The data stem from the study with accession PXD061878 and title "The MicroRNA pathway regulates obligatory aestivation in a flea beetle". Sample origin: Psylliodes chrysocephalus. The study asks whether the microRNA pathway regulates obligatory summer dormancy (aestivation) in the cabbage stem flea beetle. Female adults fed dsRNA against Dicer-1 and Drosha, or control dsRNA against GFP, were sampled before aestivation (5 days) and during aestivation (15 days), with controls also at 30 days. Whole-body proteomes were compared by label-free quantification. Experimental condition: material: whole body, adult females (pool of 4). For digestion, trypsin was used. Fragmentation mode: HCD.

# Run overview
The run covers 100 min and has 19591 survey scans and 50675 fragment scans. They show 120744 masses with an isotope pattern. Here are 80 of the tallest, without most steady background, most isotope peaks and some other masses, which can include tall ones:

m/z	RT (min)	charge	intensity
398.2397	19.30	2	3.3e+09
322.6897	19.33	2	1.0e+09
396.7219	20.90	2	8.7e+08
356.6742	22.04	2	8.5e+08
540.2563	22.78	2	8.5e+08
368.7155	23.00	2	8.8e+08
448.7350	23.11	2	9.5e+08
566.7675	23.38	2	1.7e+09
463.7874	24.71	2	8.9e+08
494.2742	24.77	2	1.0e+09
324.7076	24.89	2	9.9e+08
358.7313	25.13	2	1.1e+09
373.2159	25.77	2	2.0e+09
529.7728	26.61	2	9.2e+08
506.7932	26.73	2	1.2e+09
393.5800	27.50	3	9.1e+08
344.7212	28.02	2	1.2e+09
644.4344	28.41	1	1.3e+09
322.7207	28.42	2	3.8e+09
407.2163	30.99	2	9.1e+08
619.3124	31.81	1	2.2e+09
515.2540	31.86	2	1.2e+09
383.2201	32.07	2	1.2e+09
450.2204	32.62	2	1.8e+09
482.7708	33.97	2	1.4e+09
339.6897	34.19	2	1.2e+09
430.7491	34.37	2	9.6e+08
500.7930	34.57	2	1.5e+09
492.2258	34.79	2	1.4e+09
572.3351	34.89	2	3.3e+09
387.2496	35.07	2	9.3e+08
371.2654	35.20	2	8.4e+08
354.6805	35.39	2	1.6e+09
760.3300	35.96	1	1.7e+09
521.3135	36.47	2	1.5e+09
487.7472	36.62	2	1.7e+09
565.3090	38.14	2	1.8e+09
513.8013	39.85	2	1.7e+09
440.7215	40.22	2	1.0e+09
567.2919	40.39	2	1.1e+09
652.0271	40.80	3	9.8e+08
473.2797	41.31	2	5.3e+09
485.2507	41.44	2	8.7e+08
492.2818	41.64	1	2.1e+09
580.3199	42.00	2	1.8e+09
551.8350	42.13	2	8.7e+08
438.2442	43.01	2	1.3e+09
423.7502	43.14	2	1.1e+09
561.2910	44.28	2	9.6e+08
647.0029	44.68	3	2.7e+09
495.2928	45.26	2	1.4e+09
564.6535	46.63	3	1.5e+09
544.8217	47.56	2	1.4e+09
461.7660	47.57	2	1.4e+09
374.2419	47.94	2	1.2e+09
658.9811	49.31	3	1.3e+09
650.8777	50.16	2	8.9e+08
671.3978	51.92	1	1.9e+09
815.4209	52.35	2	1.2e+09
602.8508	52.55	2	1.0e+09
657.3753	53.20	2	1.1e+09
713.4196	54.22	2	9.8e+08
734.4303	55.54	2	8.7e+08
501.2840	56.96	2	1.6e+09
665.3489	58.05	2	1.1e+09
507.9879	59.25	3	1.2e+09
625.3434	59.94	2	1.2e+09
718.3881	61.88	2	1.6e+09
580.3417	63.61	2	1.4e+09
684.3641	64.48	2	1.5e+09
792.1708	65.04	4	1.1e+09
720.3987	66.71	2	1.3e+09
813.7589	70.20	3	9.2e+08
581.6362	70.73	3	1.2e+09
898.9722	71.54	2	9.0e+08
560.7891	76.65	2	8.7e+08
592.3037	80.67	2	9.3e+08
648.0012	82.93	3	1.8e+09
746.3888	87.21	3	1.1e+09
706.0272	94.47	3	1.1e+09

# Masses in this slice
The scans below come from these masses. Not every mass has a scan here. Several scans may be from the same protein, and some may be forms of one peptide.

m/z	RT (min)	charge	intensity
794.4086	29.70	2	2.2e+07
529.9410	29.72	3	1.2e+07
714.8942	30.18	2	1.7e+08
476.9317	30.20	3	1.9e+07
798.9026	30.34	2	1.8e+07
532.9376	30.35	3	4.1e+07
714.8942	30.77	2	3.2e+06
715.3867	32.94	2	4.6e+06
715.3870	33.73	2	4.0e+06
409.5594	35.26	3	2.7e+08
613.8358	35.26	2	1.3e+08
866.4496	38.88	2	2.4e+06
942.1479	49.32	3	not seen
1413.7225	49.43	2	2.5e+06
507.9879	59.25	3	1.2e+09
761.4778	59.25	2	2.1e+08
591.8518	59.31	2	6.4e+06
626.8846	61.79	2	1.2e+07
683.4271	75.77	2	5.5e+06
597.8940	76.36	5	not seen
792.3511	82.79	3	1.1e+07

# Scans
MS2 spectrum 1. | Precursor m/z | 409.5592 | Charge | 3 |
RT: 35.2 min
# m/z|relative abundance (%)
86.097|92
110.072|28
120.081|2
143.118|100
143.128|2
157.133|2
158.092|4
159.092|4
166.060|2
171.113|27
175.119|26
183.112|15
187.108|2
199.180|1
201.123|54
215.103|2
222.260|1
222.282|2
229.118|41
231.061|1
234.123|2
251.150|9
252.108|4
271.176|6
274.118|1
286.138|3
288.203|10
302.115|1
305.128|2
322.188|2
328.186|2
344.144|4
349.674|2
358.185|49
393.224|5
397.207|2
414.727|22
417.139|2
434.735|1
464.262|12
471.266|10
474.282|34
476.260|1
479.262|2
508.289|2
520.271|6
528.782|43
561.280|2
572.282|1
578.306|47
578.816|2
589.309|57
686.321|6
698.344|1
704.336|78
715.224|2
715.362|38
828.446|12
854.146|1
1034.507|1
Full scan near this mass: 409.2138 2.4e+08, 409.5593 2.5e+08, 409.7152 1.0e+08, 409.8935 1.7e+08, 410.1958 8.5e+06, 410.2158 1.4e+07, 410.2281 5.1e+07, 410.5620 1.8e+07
Marked peaks:
* 175.119 = y_1 +R
* 322.188 = y_2 +F
* 393.224 = y_3 +A
* 464.262 = y_4 +A
* 578.306 = y_5 +N
* 715.362 = y_6 +H
* 358.185 = y_6(2+)
* 828.446 = y_7 +L
* 414.727 = y_7(2+)
* 471.266 = y_8(2+) +L
* 528.782 = y_9(2+) +D
* 171.113 = b_2 +AV
* 286.138 = b_3 +D
* 158.092 = y_1-17
* 561.280 = y_5-17
* 349.674 = y_6-17(2+)
* 520.271 = y_9-17(2+)
* 143.118 = a_2
* 187.108 = int VD-28
* 201.123 = int DL-28
* 215.103 = int VD
* 229.118 = int DL
* 251.150 = int LH
* 252.108 = int HN
* 328.186 = int VDL
* 479.262 = int DLLH
* 86.097 = imm L/I
* 110.072 = imm H
* 120.081 = imm F
Proposed peptides:
#1 AVDLLHNAAFR, probability 0.99
Protein: Cytochrome b-c1 complex subunit 2, mitochondrial (PSYICH_LOCUS1411, A0A9P0G6Y1)

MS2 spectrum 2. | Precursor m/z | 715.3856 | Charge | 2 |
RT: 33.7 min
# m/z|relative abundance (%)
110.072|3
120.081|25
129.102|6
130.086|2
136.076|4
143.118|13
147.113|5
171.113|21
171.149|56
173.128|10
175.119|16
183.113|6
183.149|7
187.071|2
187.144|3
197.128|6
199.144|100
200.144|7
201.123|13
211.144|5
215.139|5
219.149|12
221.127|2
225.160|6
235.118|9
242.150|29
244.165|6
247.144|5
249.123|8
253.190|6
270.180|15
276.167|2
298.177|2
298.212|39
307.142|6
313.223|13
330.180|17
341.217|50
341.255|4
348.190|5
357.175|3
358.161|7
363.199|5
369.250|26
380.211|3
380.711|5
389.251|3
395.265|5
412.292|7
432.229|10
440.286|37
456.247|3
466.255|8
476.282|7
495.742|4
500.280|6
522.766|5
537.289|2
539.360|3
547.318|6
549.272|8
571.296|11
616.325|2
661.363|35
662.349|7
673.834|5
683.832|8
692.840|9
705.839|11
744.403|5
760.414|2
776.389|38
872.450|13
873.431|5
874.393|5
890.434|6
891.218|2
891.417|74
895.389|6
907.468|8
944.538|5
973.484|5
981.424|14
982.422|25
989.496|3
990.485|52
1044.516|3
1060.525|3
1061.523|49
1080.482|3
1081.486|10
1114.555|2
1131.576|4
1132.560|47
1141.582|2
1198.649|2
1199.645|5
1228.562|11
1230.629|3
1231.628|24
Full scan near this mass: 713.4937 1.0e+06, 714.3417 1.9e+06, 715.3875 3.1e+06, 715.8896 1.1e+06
Marked peaks:
* 175.119 = y_1 +R
* 276.167 = y_2 +T
* 389.251 = y_3 +L
* 476.282 = y_4 +S
* 547.318 = y_5 +A
* 661.363 = y_6 +N
* 776.389 = y_7 +N[Deamidated]
* 891.417 = y_8 +D
* 990.485 = y_9 +V
* 495.742 = y_9(2+)
* 1061.523 = y_10 +A
* 1132.560 = y_11 +A
* 1231.628 = y_12 +V
* 199.144 = b_2 +VV
* 298.212 = b_3 +V
* 369.250 = b_4 +A
* 440.286 = b_5 +A
* 539.360 = b_6 +V
* 874.393 = y_8-17
* 1114.555 = y_11-18
* 171.149 = a_2
* 341.255 = a_4
* 412.292 = a_5
* 143.118 = int VA-28
* 171.113 = int VA
* 173.128 = int SL-28
* 183.113 = int SL-18
* 187.144 = int LT-28
* 197.128 = int LT-18
* 201.123 = int SL
* 215.139 = int LT
* 242.150 = int VAA
* 270.180 = int VVA
* 341.217 = int VVAA
* 357.175 = int AAVD
Proposed peptides:
#1 VVVAAVDN[Deamidated]NASLTR, probability 0.65
#2 VVVAAVDNN[Deamidated]ASLTR, probability 0.35
Protein: Cytochrome b-c1 complex subunit 2, mitochondrial (PSYICH_LOCUS1411, A0A9P0G6Y1)

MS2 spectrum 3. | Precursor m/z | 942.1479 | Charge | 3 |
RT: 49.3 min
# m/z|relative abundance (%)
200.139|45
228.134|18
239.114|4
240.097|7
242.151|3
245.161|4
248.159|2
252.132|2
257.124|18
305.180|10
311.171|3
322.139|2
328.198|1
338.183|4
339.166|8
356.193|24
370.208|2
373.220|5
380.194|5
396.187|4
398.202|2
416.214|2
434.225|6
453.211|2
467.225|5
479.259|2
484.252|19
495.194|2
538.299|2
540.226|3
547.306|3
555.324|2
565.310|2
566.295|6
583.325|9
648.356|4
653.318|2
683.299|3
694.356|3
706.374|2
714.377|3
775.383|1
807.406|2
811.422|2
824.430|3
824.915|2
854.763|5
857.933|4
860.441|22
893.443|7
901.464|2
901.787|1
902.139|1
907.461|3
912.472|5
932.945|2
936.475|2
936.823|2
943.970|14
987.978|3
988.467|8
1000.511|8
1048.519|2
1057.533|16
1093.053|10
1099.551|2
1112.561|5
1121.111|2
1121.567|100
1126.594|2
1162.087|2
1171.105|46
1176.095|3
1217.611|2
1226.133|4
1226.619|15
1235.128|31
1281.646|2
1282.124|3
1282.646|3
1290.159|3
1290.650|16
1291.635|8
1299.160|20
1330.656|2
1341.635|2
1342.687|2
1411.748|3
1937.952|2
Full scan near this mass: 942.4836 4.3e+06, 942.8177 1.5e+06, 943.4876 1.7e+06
Marked peaks:
* 248.159 = y_2 +TK
* 305.180 = y_3 +G
* 434.225 = y_4 +E
* 547.306 = y_5 +L
* 648.356 = y_6 +T
* 811.422 = y_7 +Y
* 912.472 = y_8 +T
* 1126.594 = y_10 +TI
* 1411.748 = y_12 +RE
* 706.374 = y_12(2+)
* 807.406 = y_14(2+) +SD
* 857.933 = y_15(2+) +T
* 893.443 = y_16(2+) +A
* 943.970 = y_17(2+) +T
* 1000.511 = y_18(2+) +L
* 1057.533 = y_19(2+) +N
* 1093.053 = y_20(2+) +A
* 1121.567 = y_21(2+) +G
* 1171.105 = y_22(2+) +V
* 1235.128 = y_23(2+) +Q
* 1299.160 = y_24(2+) +Q
* 228.134 = b_2 +NI
* 356.193 = b_3 +Q
* 484.252 = b_4 +Q
* 583.325 = b_5 +V
* 416.214 = y_4-18
* 1048.519 = y_19-18(2+)
* 1112.561 = y_21-18(2+)
* 1162.087 = y_22-18(2+)
* 1226.133 = y_23-18(2+)
* 1226.619 = y_23-17(2+)
* 1290.159 = y_24-18(2+)
* 1290.650 = y_24-17(2+)
* 338.183 = b_3-18
* 339.166 = b_3-17
* 467.225 = b_4-17
* 565.310 = b_5-18
* 566.295 = b_5-17
* 694.356 = b_7-17
* 1281.646 = b_13-17
* 1330.656 = b_25-18(2+)
* 200.139 = a_2
* 328.198 = a_3
* 555.324 = a_5
* 936.475 = precursor-17(3+)
* 242.151 = int IQ
* 257.124 = int QQ
* 370.208 = int IQQ
* 1282.646 = b_13-17 iso1
Proposed peptides:
#1 NIQQVGANLTATSDRETITYTLEGTK, probability 0.99
Protein: Cytochrome b-c1 complex subunit 2, mitochondrial (PSYICH_LOCUS1411, A0A9P0G6Y1)

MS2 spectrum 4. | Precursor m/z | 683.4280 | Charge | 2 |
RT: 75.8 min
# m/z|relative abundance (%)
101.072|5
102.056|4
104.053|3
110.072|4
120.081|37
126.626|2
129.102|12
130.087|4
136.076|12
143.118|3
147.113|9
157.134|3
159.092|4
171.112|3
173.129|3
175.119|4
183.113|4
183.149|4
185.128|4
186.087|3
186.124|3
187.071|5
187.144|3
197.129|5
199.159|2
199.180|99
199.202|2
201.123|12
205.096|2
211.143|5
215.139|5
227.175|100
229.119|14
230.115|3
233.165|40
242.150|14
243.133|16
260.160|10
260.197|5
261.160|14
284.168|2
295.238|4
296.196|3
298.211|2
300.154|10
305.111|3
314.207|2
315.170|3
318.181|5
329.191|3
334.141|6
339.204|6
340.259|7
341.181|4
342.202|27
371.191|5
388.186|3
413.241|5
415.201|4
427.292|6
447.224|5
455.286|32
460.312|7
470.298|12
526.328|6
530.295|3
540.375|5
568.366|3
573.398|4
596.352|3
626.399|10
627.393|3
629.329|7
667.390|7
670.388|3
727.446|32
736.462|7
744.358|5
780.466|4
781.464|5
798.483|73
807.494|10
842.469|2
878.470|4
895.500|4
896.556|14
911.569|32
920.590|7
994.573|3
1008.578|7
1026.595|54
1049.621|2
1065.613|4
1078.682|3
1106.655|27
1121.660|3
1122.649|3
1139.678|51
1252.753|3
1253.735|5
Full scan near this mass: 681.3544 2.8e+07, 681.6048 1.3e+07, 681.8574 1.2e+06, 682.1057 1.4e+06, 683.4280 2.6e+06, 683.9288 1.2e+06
Marked peaks:
* 260.160 = y_2 +QL
* 470.298 = y_4 +PL
* 626.399 = y_5 +R
* 727.446 = y_6 +T
* 798.483 = y_7 +A
* 911.569 = y_8 +I
* 1026.595 = y_9 +D
* 1139.678 = y_10 +L
* 1252.753 = y_11 +L
* 227.175 = b_2 +LL
* 340.259 = b_3 +L
* 455.286 = b_4 +D
* 568.366 = b_5 +I
* 896.556 = b_8 +ATR
* 242.150 = y_2-18
* 243.133 = y_2-17
* 780.466 = y_7-18
* 781.464 = y_7-17
* 1008.578 = y_9-18
* 1121.660 = y_10-18
* 1122.649 = y_10-17
* 199.180 = a_2
* 427.292 = a_4
* 540.375 = a_5
* 157.134 = int IA-28
* 183.149 = int PL-28
* 185.128 = int IA
* 201.123 = int LD-28
* 211.143 = int PL
* 229.119 = int LD
* 300.154 = int DIA
* 329.191 = int ATR
* 339.204 = int PLQ
* 342.202 = int LLD
* 413.241 = int LDIA
* 101.072 = imm Q
Proposed peptides:
#1 LLLDIATRPLQL, probability 0.99
Protein: Cytochrome b-c1 complex subunit 2, mitochondrial (PSYICH_LOCUS1411, A0A9P0G6Y1)

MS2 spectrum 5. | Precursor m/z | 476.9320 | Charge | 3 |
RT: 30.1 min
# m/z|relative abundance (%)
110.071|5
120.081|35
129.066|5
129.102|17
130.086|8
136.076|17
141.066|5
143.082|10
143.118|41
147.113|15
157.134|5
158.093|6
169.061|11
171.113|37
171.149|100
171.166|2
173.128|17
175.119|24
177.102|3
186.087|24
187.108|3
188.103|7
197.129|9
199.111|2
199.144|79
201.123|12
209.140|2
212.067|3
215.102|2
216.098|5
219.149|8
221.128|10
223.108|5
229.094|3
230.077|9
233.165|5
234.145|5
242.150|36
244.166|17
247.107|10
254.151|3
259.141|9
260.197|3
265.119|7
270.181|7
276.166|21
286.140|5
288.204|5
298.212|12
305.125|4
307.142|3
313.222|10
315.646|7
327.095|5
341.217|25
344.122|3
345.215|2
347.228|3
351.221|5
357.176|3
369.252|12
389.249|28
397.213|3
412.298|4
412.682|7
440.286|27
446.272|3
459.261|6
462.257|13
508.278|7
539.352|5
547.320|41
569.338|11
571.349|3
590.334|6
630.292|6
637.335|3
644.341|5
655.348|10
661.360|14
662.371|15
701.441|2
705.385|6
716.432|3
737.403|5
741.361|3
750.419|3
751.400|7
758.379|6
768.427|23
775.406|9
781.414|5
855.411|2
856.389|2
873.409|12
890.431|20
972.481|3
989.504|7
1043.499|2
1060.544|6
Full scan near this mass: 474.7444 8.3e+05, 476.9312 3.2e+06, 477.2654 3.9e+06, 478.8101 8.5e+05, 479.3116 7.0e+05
Marked peaks:
* 175.119 = y_1 +R
* 276.166 = y_2 +T
* 389.249 = y_3 +L
* 547.320 = y_5 +AS
* 661.360 = y_6 +N
* 775.406 = y_7 +N
* 890.431 = y_8 +D
* 989.504 = y_9 +V
* 1060.544 = y_10 +A
* 199.144 = b_2 +VV
* 298.212 = b_3 +V
* 369.252 = b_4 +A
* 440.286 = b_5 +A
* 539.352 = b_6 +V
* 768.427 = b_8 +DN
* 158.093 = y_1-17
* 259.141 = y_2-17
* 459.261 = y_4-17
* 644.341 = y_6-17
* 758.379 = y_7-17
* 873.409 = y_8-17
* 972.481 = y_9-17
* 1043.499 = y_10-17
* 750.419 = b_8-18
* 751.400 = b_8-17
* 171.149 = a_2
* 143.082 = int AA
* 143.118 = int VA-28
* 171.113 = int VA
* 173.128 = int SL-28
* 186.087 = int NA
* 187.108 = int VD-28
* 201.123 = int SL
* 215.102 = int VD
* 229.094 = int NN
* 230.077 = int DN
* 242.150 = int VAA
* 270.181 = int VVA
* 286.140 = int AVD
* 341.217 = int VVAA
* 344.122 = int DNN
* 357.176 = int AAVD
Proposed peptides:
#1 VVVAAVDNNASLTR, probability 0.99
Protein: Cytochrome b-c1 complex subunit 2, mitochondrial (PSYICH_LOCUS1411, A0A9P0G6Y1)

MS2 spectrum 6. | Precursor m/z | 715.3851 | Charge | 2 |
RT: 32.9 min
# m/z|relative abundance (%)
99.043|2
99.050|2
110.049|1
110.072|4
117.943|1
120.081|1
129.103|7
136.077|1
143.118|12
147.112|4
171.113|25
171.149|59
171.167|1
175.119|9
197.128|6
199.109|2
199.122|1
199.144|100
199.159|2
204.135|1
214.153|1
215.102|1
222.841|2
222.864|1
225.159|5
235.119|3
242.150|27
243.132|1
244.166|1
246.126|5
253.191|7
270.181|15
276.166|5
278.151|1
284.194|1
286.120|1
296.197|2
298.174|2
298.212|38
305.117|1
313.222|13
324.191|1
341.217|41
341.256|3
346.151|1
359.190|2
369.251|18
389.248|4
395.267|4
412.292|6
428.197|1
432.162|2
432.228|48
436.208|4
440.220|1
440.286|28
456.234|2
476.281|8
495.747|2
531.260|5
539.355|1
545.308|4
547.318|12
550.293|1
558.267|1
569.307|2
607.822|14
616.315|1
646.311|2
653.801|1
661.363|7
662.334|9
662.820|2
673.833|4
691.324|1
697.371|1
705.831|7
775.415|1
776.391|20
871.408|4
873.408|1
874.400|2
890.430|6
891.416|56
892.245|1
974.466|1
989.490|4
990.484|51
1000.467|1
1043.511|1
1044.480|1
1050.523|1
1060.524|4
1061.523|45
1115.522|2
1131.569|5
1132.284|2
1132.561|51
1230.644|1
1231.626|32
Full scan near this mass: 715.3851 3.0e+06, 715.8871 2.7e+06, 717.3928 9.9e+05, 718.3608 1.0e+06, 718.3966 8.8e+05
Relative to scan 5, this peptide measures about 0.98 Da heavier. The peaks in common include scan 5's b_4, b_5, b_6, y_1, y_2, y_3, y_5 and y_6. Moved by the same mass: scan 5's y_7 to 776.391, y_8 to 891.416, y_9 to 990.484, y_10 to 1061.523.
Marked peaks:
* 175.119 = y_1 +R
* 276.166 = y_2 +T
* 389.248 = y_3 +L
* 476.281 = y_4 +S
* 547.318 = y_5 +A
* 661.363 = y_6 +N
* 776.391 = y_7 +N[Deamidated]
* 891.416 = y_8 +D
* 990.484 = y_9 +V
* 495.747 = y_9(2+)
* 1061.523 = y_10 +A
* 531.260 = y_10(2+)
* 1132.561 = y_11 +A
* 1231.626 = y_12 +V
* 616.315 = y_12(2+)
* 199.144 = b_2 +VV
* 298.212 = b_3 +V
* 369.251 = b_4 +A
* 440.286 = b_5 +A
* 539.355 = b_6 +V
* 873.408 = y_8-18
* 1043.511 = y_10-18
* 1115.522 = y_11-17
* 558.267 = y_11-17(2+)
* 171.149 = a_2
* 341.256 = a_4
* 412.292 = a_5
* 143.118 = int VA-28
* 171.113 = int VA
* 215.102 = int VD
* 242.150 = int VAA
* 270.181 = int VVA
* 341.217 = int VVAA
Proposed peptides:
#1 VVVAAVDN[Deamidated]NASLTR, probability 0.80
#2 VVVAAVDNN[Deamidated]ASLTR, probability 0.20
Protein: Cytochrome b-c1 complex subunit 2, mitochondrial (PSYICH_LOCUS1411, A0A9P0G6Y1)

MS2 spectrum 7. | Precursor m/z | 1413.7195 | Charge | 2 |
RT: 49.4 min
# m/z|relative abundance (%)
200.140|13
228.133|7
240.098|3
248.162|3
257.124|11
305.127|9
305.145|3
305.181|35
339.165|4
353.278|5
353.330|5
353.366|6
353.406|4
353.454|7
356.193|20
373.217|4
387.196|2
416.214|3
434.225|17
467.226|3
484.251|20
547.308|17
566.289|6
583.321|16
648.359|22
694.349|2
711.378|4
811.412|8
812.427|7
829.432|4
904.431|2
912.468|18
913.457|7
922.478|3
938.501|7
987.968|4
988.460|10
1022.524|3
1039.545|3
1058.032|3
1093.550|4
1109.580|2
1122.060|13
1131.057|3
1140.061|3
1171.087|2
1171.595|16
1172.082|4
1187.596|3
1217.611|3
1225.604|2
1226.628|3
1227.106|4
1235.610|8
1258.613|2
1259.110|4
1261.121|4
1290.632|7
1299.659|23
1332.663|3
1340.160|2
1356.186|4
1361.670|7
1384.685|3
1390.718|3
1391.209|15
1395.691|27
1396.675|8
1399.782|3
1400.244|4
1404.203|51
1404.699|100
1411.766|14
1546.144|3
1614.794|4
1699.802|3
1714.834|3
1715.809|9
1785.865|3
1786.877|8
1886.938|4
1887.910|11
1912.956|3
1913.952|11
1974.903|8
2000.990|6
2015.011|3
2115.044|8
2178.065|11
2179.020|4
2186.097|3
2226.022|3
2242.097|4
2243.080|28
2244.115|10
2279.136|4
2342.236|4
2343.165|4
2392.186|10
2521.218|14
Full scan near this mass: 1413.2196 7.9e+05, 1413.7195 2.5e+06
Marked peaks:
* 248.162 = y_2 +TK
* 305.181 = y_3 +G
* 434.225 = y_4 +E
* 547.308 = y_5 +L
* 648.359 = y_6 +T
* 811.412 = y_7 +Y
* 912.468 = y_8 +T
* 1411.766 = y_12
* 1714.834 = y_15 +TSD
* 1785.865 = y_16 +A
* 1886.938 = y_17 +T
* 2115.044 = y_19 +N[Deamidated]L
* 1058.032 = y_19(2+)
* 2186.097 = y_20 +A
* 1093.550 = y_20(2+)
* 2243.080 = y_21 +G
* 1122.060 = y_21(2+)
* 1171.595 = y_22(2+) +V
* 1235.610 = y_23(2+) +Q
* 1356.186 = y_25(2+) +IQ
* 228.133 = b_2 +NI
* 356.193 = b_3 +Q
* 484.251 = b_4 +Q
* 583.321 = b_5 +V
* 711.378 = b_7 +GA
* 1299.659 = b_13
* 1699.802 = b_16 +DRE
* 1913.952 = b_18 +TI
* 2015.011 = b_19 +T
* 2178.065 = b_20 +Y
* 2279.136 = b_21 +T
* 1140.061 = b_21(2+)
* 2392.186 = b_22 +L
* 2521.218 = b_23 +E
* 1261.121 = b_23(2+)
* 1340.160 = b_25(2+) +GT
* 416.214 = y_4-18
* 1109.580 = y_10-17
* 1226.628 = y_23-18(2+)
* 1227.106 = y_23-17(2+)
* 1290.632 = y_24-18(2+)
* 339.165 = b_3-17
* 467.226 = b_4-17
* 566.289 = b_5-17
* 694.349 = b_7-17
* 922.478 = b_9-17
* 1022.524 = b_10-18
* 1396.675 = b_14-18
* 1131.057 = b_21-18(2+)
* 1187.596 = b_22-18(2+)
* 200.140 = a_2
* 1404.203 = precursor-18(2+)
* 1404.699 = precursor-17(2+)
* 257.124 = int QQ
* 387.196 = int RET
* 1786.877 = y_16 iso1
Proposed peptides:
#1 NIQQVGAN[Deamidated]LTATSDRETITYTLEGTK isolated at M+1, probability 0.90
Protein: Cytochrome b-c1 complex subunit 2, mitochondrial (PSYICH_LOCUS1411, A0A9P0G6Y1)

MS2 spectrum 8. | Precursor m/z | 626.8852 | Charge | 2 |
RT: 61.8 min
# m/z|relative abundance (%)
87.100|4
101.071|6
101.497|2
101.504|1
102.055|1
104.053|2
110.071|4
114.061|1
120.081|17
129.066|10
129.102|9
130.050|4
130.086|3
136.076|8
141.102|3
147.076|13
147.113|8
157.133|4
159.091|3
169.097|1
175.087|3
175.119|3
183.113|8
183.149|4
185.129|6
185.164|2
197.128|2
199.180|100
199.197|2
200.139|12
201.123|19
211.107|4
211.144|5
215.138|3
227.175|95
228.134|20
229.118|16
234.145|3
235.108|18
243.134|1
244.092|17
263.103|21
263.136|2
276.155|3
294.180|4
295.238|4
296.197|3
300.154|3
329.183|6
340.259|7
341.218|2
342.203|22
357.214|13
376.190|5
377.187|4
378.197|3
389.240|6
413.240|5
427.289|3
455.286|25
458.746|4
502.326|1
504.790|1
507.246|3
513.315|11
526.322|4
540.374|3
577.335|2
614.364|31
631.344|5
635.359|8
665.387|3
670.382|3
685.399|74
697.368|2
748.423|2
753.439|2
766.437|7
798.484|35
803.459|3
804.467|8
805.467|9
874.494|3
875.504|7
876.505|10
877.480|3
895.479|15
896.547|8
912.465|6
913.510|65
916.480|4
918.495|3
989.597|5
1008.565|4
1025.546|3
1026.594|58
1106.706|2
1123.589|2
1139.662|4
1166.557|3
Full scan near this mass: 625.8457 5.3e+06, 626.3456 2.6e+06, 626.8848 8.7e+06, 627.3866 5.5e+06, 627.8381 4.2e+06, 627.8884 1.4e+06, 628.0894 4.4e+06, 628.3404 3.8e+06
Against scan 4, this peptide measures about 113.09 Da lighter. The peaks in common include scan 4's b_2, b_3 and b_4. Moved by the same mass: that scan's y_2 to 147.076 (y_1 here), y_4 to 357.214 (y_3 here), y_5 to 513.315 (y_4 here), y_6 to 614.364 (y_5 here), y_7 to 685.399 (y_6 here).
Marked peaks:
* 147.076 = y_1 +Q
* 357.214 = y_3 +PL
* 513.315 = y_4 +R
* 614.364 = y_5 +T
* 685.399 = y_6 +A
* 798.484 = y_7 +I
* 913.510 = y_8 +D
* 1026.594 = y_9 +L
* 227.175 = b_2 +LL
* 340.259 = b_3 +L
* 455.286 = b_4 +D
* 129.066 = y_1-18
* 130.050 = y_1-17
* 243.134 = y_2-17
* 504.790 = y_9-18(2+)
* 199.180 = a_2
* 427.289 = a_4
* 157.133 = int IA-28
* 183.149 = int PL-28
* 185.129 = int IA
* 201.123 = int LD-28
* 211.144 = int PL
* 229.118 = int LD
* 300.154 = int DIA
* 342.203 = int LLD
* 413.240 = int LDIA
* 101.071 = imm Q
Proposed peptides:
#1 LLLDIATRPLQ, probability 0.99
Protein: Cytochrome b-c1 complex subunit 2, mitochondrial (PSYICH_LOCUS1411, A0A9P0G6Y1)

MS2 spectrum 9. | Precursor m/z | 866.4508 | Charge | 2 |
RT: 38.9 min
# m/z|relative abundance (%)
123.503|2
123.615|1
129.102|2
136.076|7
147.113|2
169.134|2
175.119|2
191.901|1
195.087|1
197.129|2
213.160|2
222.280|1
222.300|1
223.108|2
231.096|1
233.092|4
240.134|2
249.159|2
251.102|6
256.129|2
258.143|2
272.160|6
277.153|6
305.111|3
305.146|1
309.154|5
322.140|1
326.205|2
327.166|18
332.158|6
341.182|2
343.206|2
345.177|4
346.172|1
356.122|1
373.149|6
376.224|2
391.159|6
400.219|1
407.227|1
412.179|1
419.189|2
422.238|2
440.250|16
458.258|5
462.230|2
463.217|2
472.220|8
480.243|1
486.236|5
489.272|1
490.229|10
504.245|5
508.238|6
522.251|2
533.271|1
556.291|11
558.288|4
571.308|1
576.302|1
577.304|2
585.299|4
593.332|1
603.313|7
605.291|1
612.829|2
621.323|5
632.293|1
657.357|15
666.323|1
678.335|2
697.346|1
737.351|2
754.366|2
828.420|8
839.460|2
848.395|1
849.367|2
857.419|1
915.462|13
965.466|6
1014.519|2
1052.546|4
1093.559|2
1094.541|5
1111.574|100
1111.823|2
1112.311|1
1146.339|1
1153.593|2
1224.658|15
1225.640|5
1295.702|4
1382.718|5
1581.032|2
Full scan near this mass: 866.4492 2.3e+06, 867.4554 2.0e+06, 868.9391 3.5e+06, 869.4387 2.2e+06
Marked peaks:
* 147.113 = y_1 +K
* 657.357 = y_6
* 828.420 = y_8 +GN
* 915.462 = y_9 +S
* 1014.519 = y_10 +V
* 1111.574 = y_11 +P
* 556.291 = y_11(2+)
* 1224.658 = y_12 +L
* 612.829 = y_12(2+)
* 1295.702 = y_13 +A
* 1382.718 = y_14 +S
* 251.102 = b_2 +YS
* 508.238 = b_5 +VSA
* 621.323 = b_6 +L
* 129.102 = y_1-18
* 754.366 = y_7-17
* 1093.559 = y_11-18
* 1094.541 = y_11-17
* 233.092 = b_2-18
* 332.158 = b_3-18
* 419.189 = b_4-18
* 490.229 = b_5-18
* 603.313 = b_6-18
* 223.108 = a_2
* 480.243 = a_5
* 593.332 = a_6
* 169.134 = int PV-28
* 197.129 = int PV
* 240.134 = int VSA-18
* 258.143 = int VSA
* 272.160 = int SAL
* 341.182 = int PVSG
* 345.177 = int SVSA
* 412.179 = int PNAE
* 136.076 = imm Y
Proposed peptides:
#1 YSVSALPVSGNPNAEVK, probability 0.99
Protein: Cytochrome b-c1 complex subunit 2, mitochondrial (PSYICH_LOCUS1411, A0A9P0G6Y1)

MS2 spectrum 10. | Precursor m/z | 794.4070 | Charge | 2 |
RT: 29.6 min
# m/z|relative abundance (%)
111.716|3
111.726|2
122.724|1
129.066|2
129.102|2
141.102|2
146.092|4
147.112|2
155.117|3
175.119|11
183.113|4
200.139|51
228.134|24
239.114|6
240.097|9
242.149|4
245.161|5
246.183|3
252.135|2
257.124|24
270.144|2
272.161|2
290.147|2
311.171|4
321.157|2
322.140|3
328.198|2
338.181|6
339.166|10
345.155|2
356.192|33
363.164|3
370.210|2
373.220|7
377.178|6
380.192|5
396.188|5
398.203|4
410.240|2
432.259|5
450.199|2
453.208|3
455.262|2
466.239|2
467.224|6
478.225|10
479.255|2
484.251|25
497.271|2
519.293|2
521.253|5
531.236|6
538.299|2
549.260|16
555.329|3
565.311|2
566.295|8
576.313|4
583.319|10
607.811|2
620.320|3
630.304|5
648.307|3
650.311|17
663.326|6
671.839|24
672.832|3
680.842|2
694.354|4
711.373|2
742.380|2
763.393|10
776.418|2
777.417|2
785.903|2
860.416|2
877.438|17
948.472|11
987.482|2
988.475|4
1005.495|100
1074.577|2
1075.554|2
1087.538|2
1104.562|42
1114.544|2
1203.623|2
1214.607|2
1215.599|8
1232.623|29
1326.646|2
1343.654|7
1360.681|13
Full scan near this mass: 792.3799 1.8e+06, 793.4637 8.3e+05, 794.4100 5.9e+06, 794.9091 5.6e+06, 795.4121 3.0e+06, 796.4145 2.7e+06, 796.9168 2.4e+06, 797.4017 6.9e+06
Compared with scan 3, the neutral mass is about 1236.62 Da lighter. Shared peaks include that scan's b_2, b_3, b_4 and b_5. Moved by the same mass, divided by the ion's charge: that scan's y_24(2+) to 680.842 (y_13(2+) here).
Marked peaks:
* 175.119 = y_1 +R
* 290.147 = y_2 +D
* 377.178 = y_3 +S
* 478.225 = y_4 +T
* 549.260 = y_5 +A
* 650.311 = y_6 +T
* 763.393 = y_7 +L
* 877.438 = y_8 +N
* 948.472 = y_9 +A
* 1005.495 = y_10 +G
* 1104.562 = y_11 +V
* 1232.623 = y_12 +Q
* 1360.681 = y_13 +Q
* 680.842 = y_13(2+)
* 228.134 = b_2 +NI
* 356.192 = b_3 +Q
* 484.251 = b_4 +Q
* 583.319 = b_5 +V
* 711.373 = b_7 +GA
* 860.416 = y_8-17
* 987.482 = y_10-18
* 988.475 = y_10-17
* 1087.538 = y_11-17
* 1214.607 = y_12-18
* 1215.599 = y_12-17
* 607.811 = y_12-18(2+)
* 1343.654 = y_13-17
* 671.839 = y_13-18(2+)
* 338.181 = b_3-18
* 339.166 = b_3-17
* 466.239 = b_4-18
* 467.224 = b_4-17
* 565.311 = b_5-18
* 566.295 = b_5-17
* 694.354 = b_7-17
* 200.139 = a_2
* 328.198 = a_3
* 129.066 = int GA
* 242.149 = int IQ
* 257.124 = int QQ
* 370.210 = int IQQ
Proposed peptides:
#1 NIQQVGANLTATSDR, probability 0.99
Protein: Cytochrome b-c1 complex subunit 2, mitochondrial (PSYICH_LOCUS1411, A0A9P0G6Y1)

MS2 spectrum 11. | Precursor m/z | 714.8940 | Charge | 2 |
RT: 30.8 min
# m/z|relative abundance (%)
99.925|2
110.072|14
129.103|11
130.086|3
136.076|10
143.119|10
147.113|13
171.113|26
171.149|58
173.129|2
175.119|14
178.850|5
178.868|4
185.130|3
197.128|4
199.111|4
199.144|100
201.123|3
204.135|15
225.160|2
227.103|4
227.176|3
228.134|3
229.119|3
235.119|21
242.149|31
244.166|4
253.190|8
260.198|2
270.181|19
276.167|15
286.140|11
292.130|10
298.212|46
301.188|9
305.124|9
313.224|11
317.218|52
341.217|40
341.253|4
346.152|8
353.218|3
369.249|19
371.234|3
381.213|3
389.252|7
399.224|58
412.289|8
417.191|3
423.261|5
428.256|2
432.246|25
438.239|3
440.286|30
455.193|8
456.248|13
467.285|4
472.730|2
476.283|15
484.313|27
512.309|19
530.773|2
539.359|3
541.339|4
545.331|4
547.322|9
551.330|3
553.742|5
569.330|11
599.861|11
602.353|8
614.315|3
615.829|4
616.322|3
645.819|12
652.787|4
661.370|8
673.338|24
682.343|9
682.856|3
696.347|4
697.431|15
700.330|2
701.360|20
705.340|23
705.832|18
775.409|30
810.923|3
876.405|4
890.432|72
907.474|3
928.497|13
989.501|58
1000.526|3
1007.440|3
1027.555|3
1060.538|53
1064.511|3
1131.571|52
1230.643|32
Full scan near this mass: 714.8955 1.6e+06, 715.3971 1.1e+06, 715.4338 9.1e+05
Same neutral mass as scan 5, at another charge. The peaks in common include scan 5's y_1, y_2, y_3, y_5, y_7, y_8, y_9 and y_10.
Marked peaks:
* 175.119 = y_1 +R
* 276.167 = y_2 +T
* 389.252 = y_3 +L
* 476.283 = y_4 +S
* 547.322 = y_5 +A
* 775.409 = y_7 +NN
* 890.432 = y_8 +D
* 989.501 = y_9 +V
* 1060.538 = y_10 +A
* 530.773 = y_10(2+)
* 1131.571 = y_11 +A
* 1230.643 = y_12 +V
* 615.829 = y_12(2+)
* 199.144 = b_2 +VV
* 298.212 = b_3 +V
* 369.249 = b_4 +A
* 440.286 = b_5 +A
* 539.359 = b_6 +V
* 171.149 = a_2
* 341.253 = a_4
* 412.289 = a_5
* 143.119 = int VA-28
* 171.113 = int VA
* 173.129 = int SL-28
* 201.123 = int SL
* 242.149 = int VAA
* 270.181 = int VVA
* 286.140 = int AVD
* 341.217 = int VVAA
Proposed peptides:
#1 VVVAAVDNNASLTR, probability 0.99
Protein: Cytochrome b-c1 complex subunit 2, mitochondrial (PSYICH_LOCUS1411, A0A9P0G6Y1)

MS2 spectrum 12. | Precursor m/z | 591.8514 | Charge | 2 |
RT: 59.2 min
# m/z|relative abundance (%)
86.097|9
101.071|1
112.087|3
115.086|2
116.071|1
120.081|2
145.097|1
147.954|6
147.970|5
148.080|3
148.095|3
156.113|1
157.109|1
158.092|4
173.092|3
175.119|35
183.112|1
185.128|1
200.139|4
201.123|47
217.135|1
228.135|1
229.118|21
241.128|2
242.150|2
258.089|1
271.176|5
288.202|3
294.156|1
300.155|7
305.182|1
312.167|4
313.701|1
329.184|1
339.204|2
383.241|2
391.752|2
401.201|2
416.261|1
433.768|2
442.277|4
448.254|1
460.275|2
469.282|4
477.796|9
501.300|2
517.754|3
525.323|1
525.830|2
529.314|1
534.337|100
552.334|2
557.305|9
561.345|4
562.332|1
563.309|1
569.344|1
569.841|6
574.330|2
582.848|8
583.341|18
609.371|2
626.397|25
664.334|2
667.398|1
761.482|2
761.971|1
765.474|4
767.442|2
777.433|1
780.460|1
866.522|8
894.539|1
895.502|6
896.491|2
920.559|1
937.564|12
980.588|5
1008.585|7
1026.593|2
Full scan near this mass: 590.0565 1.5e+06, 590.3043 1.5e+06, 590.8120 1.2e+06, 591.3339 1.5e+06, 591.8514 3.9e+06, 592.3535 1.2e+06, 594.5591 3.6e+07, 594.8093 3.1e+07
Marked peaks:
* 175.119 = y_1 +R
* 288.202 = y_2 +L
* 416.261 = y_3 +Q
* 626.397 = y_5 +PL
* 313.701 = y_5(2+)
* 391.752 = y_6(2+) +R
* 442.277 = y_7(2+) +T
* 477.796 = y_8(2+) +A
* 534.337 = y_9(2+) +I
* 229.118 = b_2 +DI
* 300.155 = b_3 +A
* 401.201 = b_4 +T
* 557.305 = b_5 +R
* 767.442 = b_7 +PL
* 895.502 = b_8 +Q
* 448.254 = b_8(2+)
* 1008.585 = b_9 +L
* 157.109 = y_1-18
* 158.092 = y_1-17
* 271.176 = y_2-17
* 609.371 = y_5-17
* 765.474 = y_6-17
* 383.241 = y_6-17(2+)
* 866.522 = y_7-17
* 433.768 = y_7-17(2+)
* 937.564 = y_8-17
* 469.282 = y_8-17(2+)
* 201.123 = a_2
* 980.588 = a_9
* 582.848 = precursor-18(2+)
* 583.341 = precursor-17(2+)
* 145.097 = int AT-28
* 173.092 = int AT
* 185.128 = int IA
* 242.150 = int LQ
* 339.204 = int PLQ
* 86.097 = imm L/I
* 101.071 = imm Q
* 112.087 = imm R-17
Proposed peptides:
#1 DIATRPLQLR, probability 0.99
Protein: Cytochrome b-c1 complex subunit 2, mitochondrial (PSYICH_LOCUS1411, A0A9P0G6Y1)

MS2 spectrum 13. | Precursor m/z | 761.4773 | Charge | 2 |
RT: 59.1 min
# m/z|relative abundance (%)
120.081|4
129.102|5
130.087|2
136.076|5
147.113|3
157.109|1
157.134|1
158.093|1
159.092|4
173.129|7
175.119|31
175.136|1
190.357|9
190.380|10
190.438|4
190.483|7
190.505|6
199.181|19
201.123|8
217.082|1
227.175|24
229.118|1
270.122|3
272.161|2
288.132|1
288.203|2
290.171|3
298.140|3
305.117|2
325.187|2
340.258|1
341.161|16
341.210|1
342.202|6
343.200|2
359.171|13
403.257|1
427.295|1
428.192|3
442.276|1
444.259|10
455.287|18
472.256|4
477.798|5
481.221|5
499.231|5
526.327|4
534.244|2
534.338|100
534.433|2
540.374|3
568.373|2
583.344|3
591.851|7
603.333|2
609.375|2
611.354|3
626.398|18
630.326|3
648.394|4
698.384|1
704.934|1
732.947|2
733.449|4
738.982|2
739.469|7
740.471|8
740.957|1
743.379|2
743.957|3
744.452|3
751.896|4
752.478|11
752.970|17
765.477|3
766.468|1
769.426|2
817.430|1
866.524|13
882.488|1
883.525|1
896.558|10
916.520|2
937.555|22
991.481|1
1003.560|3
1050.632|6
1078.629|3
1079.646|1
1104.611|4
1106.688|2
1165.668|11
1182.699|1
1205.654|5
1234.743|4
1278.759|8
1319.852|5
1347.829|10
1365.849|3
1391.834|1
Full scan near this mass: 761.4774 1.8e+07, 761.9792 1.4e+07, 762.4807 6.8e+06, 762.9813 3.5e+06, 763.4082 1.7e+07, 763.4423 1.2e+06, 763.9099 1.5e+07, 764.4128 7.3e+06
Compared with scan 4, this peptide measures about 156.10 Da heavier. Recurring here: scan 4's b_2, b_3, b_4, b_5 and b_8. Moved by the same mass: that scan's y_4 to 626.398 (y_5 here), y_9 to 1182.699 (y_10 here).
Marked peaks:
* 175.119 = y_1 +R
* 288.203 = y_2 +L
* 626.398 = y_5 +PLQ
* 442.276 = y_7(2+) +TR
* 477.798 = y_8(2+) +A
* 534.338 = y_9(2+) +I
* 1182.699 = y_10 +D
* 591.851 = y_10(2+)
* 648.394 = y_11(2+) +L
* 704.934 = y_12(2+) +L
* 227.175 = b_2 +LL
* 340.258 = b_3 +L
* 455.287 = b_4 +D
* 568.373 = b_5 +I
* 896.558 = b_8 +ATR
* 1106.688 = b_10 +PL
* 1234.743 = b_11 +Q
* 1347.829 = b_12 +L
* 157.109 = y_1-18
* 158.093 = y_1-17
* 609.375 = y_5-17
* 765.477 = y_6-17
* 866.524 = y_7-17
* 937.555 = y_8-17
* 1050.632 = y_9-17
* 1165.668 = y_10-17
* 583.344 = y_10-17(2+)
* 1278.759 = y_11-17
* 1391.834 = y_12-17
* 199.181 = a_2
* 427.295 = a_4
* 540.374 = a_5
* 752.478 = precursor-18(2+)
* 752.970 = precursor-17(2+)
* 201.123 = int LD-28
* 229.118 = int LD
* 342.202 = int LLD
Proposed peptides:
#1 LLLDIATRPLQLR, probability 0.99
Protein: Cytochrome b-c1 complex subunit 2, mitochondrial (PSYICH_LOCUS1411, A0A9P0G6Y1)

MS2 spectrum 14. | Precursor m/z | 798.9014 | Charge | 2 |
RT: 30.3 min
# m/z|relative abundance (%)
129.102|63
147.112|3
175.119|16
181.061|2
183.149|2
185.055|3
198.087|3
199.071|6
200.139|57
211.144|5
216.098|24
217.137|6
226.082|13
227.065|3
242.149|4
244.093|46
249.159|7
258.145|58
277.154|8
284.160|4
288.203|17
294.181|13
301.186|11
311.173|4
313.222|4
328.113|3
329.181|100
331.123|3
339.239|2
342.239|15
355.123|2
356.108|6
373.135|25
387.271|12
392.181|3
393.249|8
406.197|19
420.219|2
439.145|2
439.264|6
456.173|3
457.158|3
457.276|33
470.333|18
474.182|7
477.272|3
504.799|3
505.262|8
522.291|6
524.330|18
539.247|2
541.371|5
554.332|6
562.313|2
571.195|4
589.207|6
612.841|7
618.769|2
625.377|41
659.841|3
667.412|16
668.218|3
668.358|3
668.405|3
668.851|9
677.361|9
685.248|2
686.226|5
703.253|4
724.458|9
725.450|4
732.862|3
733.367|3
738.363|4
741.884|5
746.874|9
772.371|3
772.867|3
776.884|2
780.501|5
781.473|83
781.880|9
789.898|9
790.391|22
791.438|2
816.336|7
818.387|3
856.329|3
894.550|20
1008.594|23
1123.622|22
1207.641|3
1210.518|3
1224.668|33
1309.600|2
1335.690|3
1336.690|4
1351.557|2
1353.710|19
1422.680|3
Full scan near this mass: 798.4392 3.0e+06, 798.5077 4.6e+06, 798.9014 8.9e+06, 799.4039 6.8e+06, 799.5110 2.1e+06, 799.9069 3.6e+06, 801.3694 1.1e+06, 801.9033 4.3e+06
Marked peaks:
* 175.119 = y_1 +R
* 288.203 = y_2 +L
* 387.271 = y_3 +V
* 524.330 = y_4 +H
* 625.377 = y_5 +T
* 781.473 = y_7 +GV
* 894.550 = y_8 +L
* 1008.594 = y_9 +N
* 504.799 = y_9(2+)
* 1123.622 = y_10 +D
* 562.313 = y_10(2+)
* 1224.668 = y_11 +T
* 612.841 = y_11(2+)
* 1353.710 = y_12 +E
* 677.361 = y_12(2+)
* 741.884 = y_13(2+) +E
* 244.093 = b_2 +NE
* 373.135 = b_3 +E
* 474.182 = b_4 +T
* 589.207 = b_5 +D
* 703.253 = b_6 +N
* 816.336 = b_7 +L
* 1309.600 = b_12
* 1422.680 = b_13 +L
* 439.264 = y_8-17(2+)
* 1207.641 = y_11-17
* 1335.690 = y_12-18
* 1336.690 = y_12-17
* 668.358 = y_12-18(2+)
* 668.851 = y_12-17(2+)
* 733.367 = y_13-17(2+)
* 226.082 = b_2-18
* 227.065 = b_2-17
* 355.123 = b_3-18
* 356.108 = b_3-17
* 456.173 = b_4-18
* 457.158 = b_4-17
* 571.195 = b_5-18
* 685.248 = b_6-18
* 686.226 = b_6-17
* 856.329 = b_8-17
* 216.098 = a_2
* 789.898 = precursor-18(2+)
* 790.391 = precursor-17(2+)
* 258.145 = int GVT
* 331.123 = int TDN
Proposed peptides:
#1 NEETDNLGVTHVLR, probability 0.99
Protein: Cytochrome b-c1 complex subunit 2, mitochondrial (PSYICH_LOCUS1411, A0A9P0G6Y1)

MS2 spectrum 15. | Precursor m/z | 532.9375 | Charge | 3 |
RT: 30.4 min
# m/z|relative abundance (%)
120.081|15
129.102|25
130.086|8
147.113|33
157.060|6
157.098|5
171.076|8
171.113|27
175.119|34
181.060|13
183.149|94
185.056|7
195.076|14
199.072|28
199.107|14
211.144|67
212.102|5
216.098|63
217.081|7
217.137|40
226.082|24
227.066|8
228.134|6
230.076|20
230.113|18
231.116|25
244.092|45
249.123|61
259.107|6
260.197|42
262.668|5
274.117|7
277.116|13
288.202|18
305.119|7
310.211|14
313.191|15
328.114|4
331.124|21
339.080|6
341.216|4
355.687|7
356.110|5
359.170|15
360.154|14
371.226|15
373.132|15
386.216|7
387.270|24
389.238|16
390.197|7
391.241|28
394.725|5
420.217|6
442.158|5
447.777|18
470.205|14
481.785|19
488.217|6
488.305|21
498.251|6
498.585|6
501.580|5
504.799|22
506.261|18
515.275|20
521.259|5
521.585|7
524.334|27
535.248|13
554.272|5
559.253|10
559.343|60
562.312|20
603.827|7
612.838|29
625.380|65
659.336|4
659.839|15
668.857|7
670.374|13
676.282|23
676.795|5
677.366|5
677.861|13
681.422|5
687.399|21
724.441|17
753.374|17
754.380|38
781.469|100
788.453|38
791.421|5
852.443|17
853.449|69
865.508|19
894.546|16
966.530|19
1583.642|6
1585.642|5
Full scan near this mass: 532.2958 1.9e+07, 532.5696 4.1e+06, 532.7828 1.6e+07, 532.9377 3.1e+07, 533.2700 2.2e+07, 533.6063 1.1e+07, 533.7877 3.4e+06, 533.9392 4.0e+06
Same neutral mass as scan 14, in a different charge state and at about the same time. Shared peaks include scan 14's y_4, y_5, y_7, y_8, y_9(2+), y_10(2+), y_11(2+) and y_12(2+).
Marked peaks:
* 175.119 = y_1 +R
* 288.202 = y_2 +L
* 387.270 = y_3 +V
* 524.334 = y_4 +H
* 262.668 = y_4(2+)
* 625.380 = y_5 +T
* 313.191 = y_5(2+)
* 724.441 = y_6 +V
* 781.469 = y_7 +G
* 391.241 = y_7(2+)
* 894.546 = y_8 +L
* 447.777 = y_8(2+)
* 504.799 = y_9(2+) +N
* 562.312 = y_10(2+) +D
* 612.838 = y_11(2+) +T
* 677.366 = y_12(2+) +E
* 244.092 = b_2 +NE
* 373.132 = b_3 +E
* 603.827 = y_11-18(2+)
* 226.082 = b_2-18
* 227.066 = b_2-17
* 356.110 = b_3-17
* 216.098 = a_2
* 331.124 = int TDN
* 371.226 = int LGVT
Proposed peptides:
#1 NEETDNLGVTHVLR, probability 0.99
Protein: Cytochrome b-c1 complex subunit 2, mitochondrial (PSYICH_LOCUS1411, A0A9P0G6Y1)

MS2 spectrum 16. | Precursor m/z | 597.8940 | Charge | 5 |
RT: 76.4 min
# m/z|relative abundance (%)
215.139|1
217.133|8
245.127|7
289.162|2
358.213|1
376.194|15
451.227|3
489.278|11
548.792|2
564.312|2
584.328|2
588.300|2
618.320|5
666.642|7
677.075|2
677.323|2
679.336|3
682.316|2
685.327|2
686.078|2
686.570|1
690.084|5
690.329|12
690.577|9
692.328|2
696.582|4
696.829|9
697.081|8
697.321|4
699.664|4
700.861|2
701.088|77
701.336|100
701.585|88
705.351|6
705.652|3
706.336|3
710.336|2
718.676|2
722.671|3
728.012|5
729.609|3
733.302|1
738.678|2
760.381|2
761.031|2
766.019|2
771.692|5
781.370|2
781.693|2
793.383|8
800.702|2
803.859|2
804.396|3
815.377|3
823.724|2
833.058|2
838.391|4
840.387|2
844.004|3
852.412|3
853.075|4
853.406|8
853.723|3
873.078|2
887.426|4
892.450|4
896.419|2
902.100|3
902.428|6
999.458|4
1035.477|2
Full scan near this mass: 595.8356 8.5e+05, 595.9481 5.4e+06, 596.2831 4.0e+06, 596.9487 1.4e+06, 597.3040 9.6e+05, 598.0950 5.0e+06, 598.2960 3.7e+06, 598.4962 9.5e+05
Marked peaks: -
Proposed peptides: unassigned

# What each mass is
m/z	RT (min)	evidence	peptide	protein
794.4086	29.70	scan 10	NIQQVGANLTATSDR	Cytochrome b-c1 complex subunit 2, mitochondrial (A0A9P0G6Y1)
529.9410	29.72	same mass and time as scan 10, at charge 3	NIQQVGANLTATSDR	Cytochrome b-c1 complex subunit 2, mitochondrial (A0A9P0G6Y1)
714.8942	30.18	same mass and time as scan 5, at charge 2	VVVAAVDNNASLTR	Cytochrome b-c1 complex subunit 2, mitochondrial (A0A9P0G6Y1)
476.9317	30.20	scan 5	VVVAAVDNNASLTR	Cytochrome b-c1 complex subunit 2, mitochondrial (A0A9P0G6Y1)
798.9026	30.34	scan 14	NEETDNLGVTHVLR	Cytochrome b-c1 complex subunit 2, mitochondrial (A0A9P0G6Y1)
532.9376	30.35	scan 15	NEETDNLGVTHVLR	Cytochrome b-c1 complex subunit 2, mitochondrial (A0A9P0G6Y1)
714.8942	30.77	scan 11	VVVAAVDNNASLTR	Cytochrome b-c1 complex subunit 2, mitochondrial (A0A9P0G6Y1)
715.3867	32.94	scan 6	VVVAAVDN[Deamidated]NASLTR (site uncertain)	Cytochrome b-c1 complex subunit 2, mitochondrial (A0A9P0G6Y1)
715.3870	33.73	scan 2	VVVAAVDN[Deamidated]NASLTR (site uncertain)	Cytochrome b-c1 complex subunit 2, mitochondrial (A0A9P0G6Y1)
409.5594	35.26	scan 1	AVDLLHNAAFR	Cytochrome b-c1 complex subunit 2, mitochondrial (A0A9P0G6Y1)
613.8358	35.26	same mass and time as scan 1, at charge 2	AVDLLHNAAFR	Cytochrome b-c1 complex subunit 2, mitochondrial (A0A9P0G6Y1)
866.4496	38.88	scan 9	YSVSALPVSGNPNAEVK	Cytochrome b-c1 complex subunit 2, mitochondrial (A0A9P0G6Y1)
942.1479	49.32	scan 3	NIQQVGANLTATSDRETITYTLEGTK	Cytochrome b-c1 complex subunit 2, mitochondrial (A0A9P0G6Y1)
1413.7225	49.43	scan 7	NIQQVGAN[Deamidated]LTATSDRETITYTLEGTK isolated at M+1	Cytochrome b-c1 complex subunit 2, mitochondrial (A0A9P0G6Y1)
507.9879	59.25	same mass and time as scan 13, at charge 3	LLLDIATRPLQLR	Cytochrome b-c1 complex subunit 2, mitochondrial (A0A9P0G6Y1)
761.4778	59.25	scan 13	LLLDIATRPLQLR	Cytochrome b-c1 complex subunit 2, mitochondrial (A0A9P0G6Y1)
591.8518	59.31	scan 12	DIATRPLQLR	Cytochrome b-c1 complex subunit 2, mitochondrial (A0A9P0G6Y1)
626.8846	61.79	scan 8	LLLDIATRPLQ	Cytochrome b-c1 complex subunit 2, mitochondrial (A0A9P0G6Y1)
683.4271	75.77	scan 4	LLLDIATRPLQL	Cytochrome b-c1 complex subunit 2, mitochondrial (A0A9P0G6Y1)
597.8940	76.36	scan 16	unknown	-
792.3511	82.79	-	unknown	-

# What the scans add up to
- Scans 1, 2, 3, 4, 5, 6, 7, 8, 9, 10, 11, 12, 13, 14 and 15: 10 peptides of Cytochrome b-c1 complex subunit 2, mitochondrial (PSYICH_LOCUS1411, A0A9P0G6Y1). These scans cover residues 19-35, 43-56, 67-80, 98-123 and 154-177 of its 442 residues.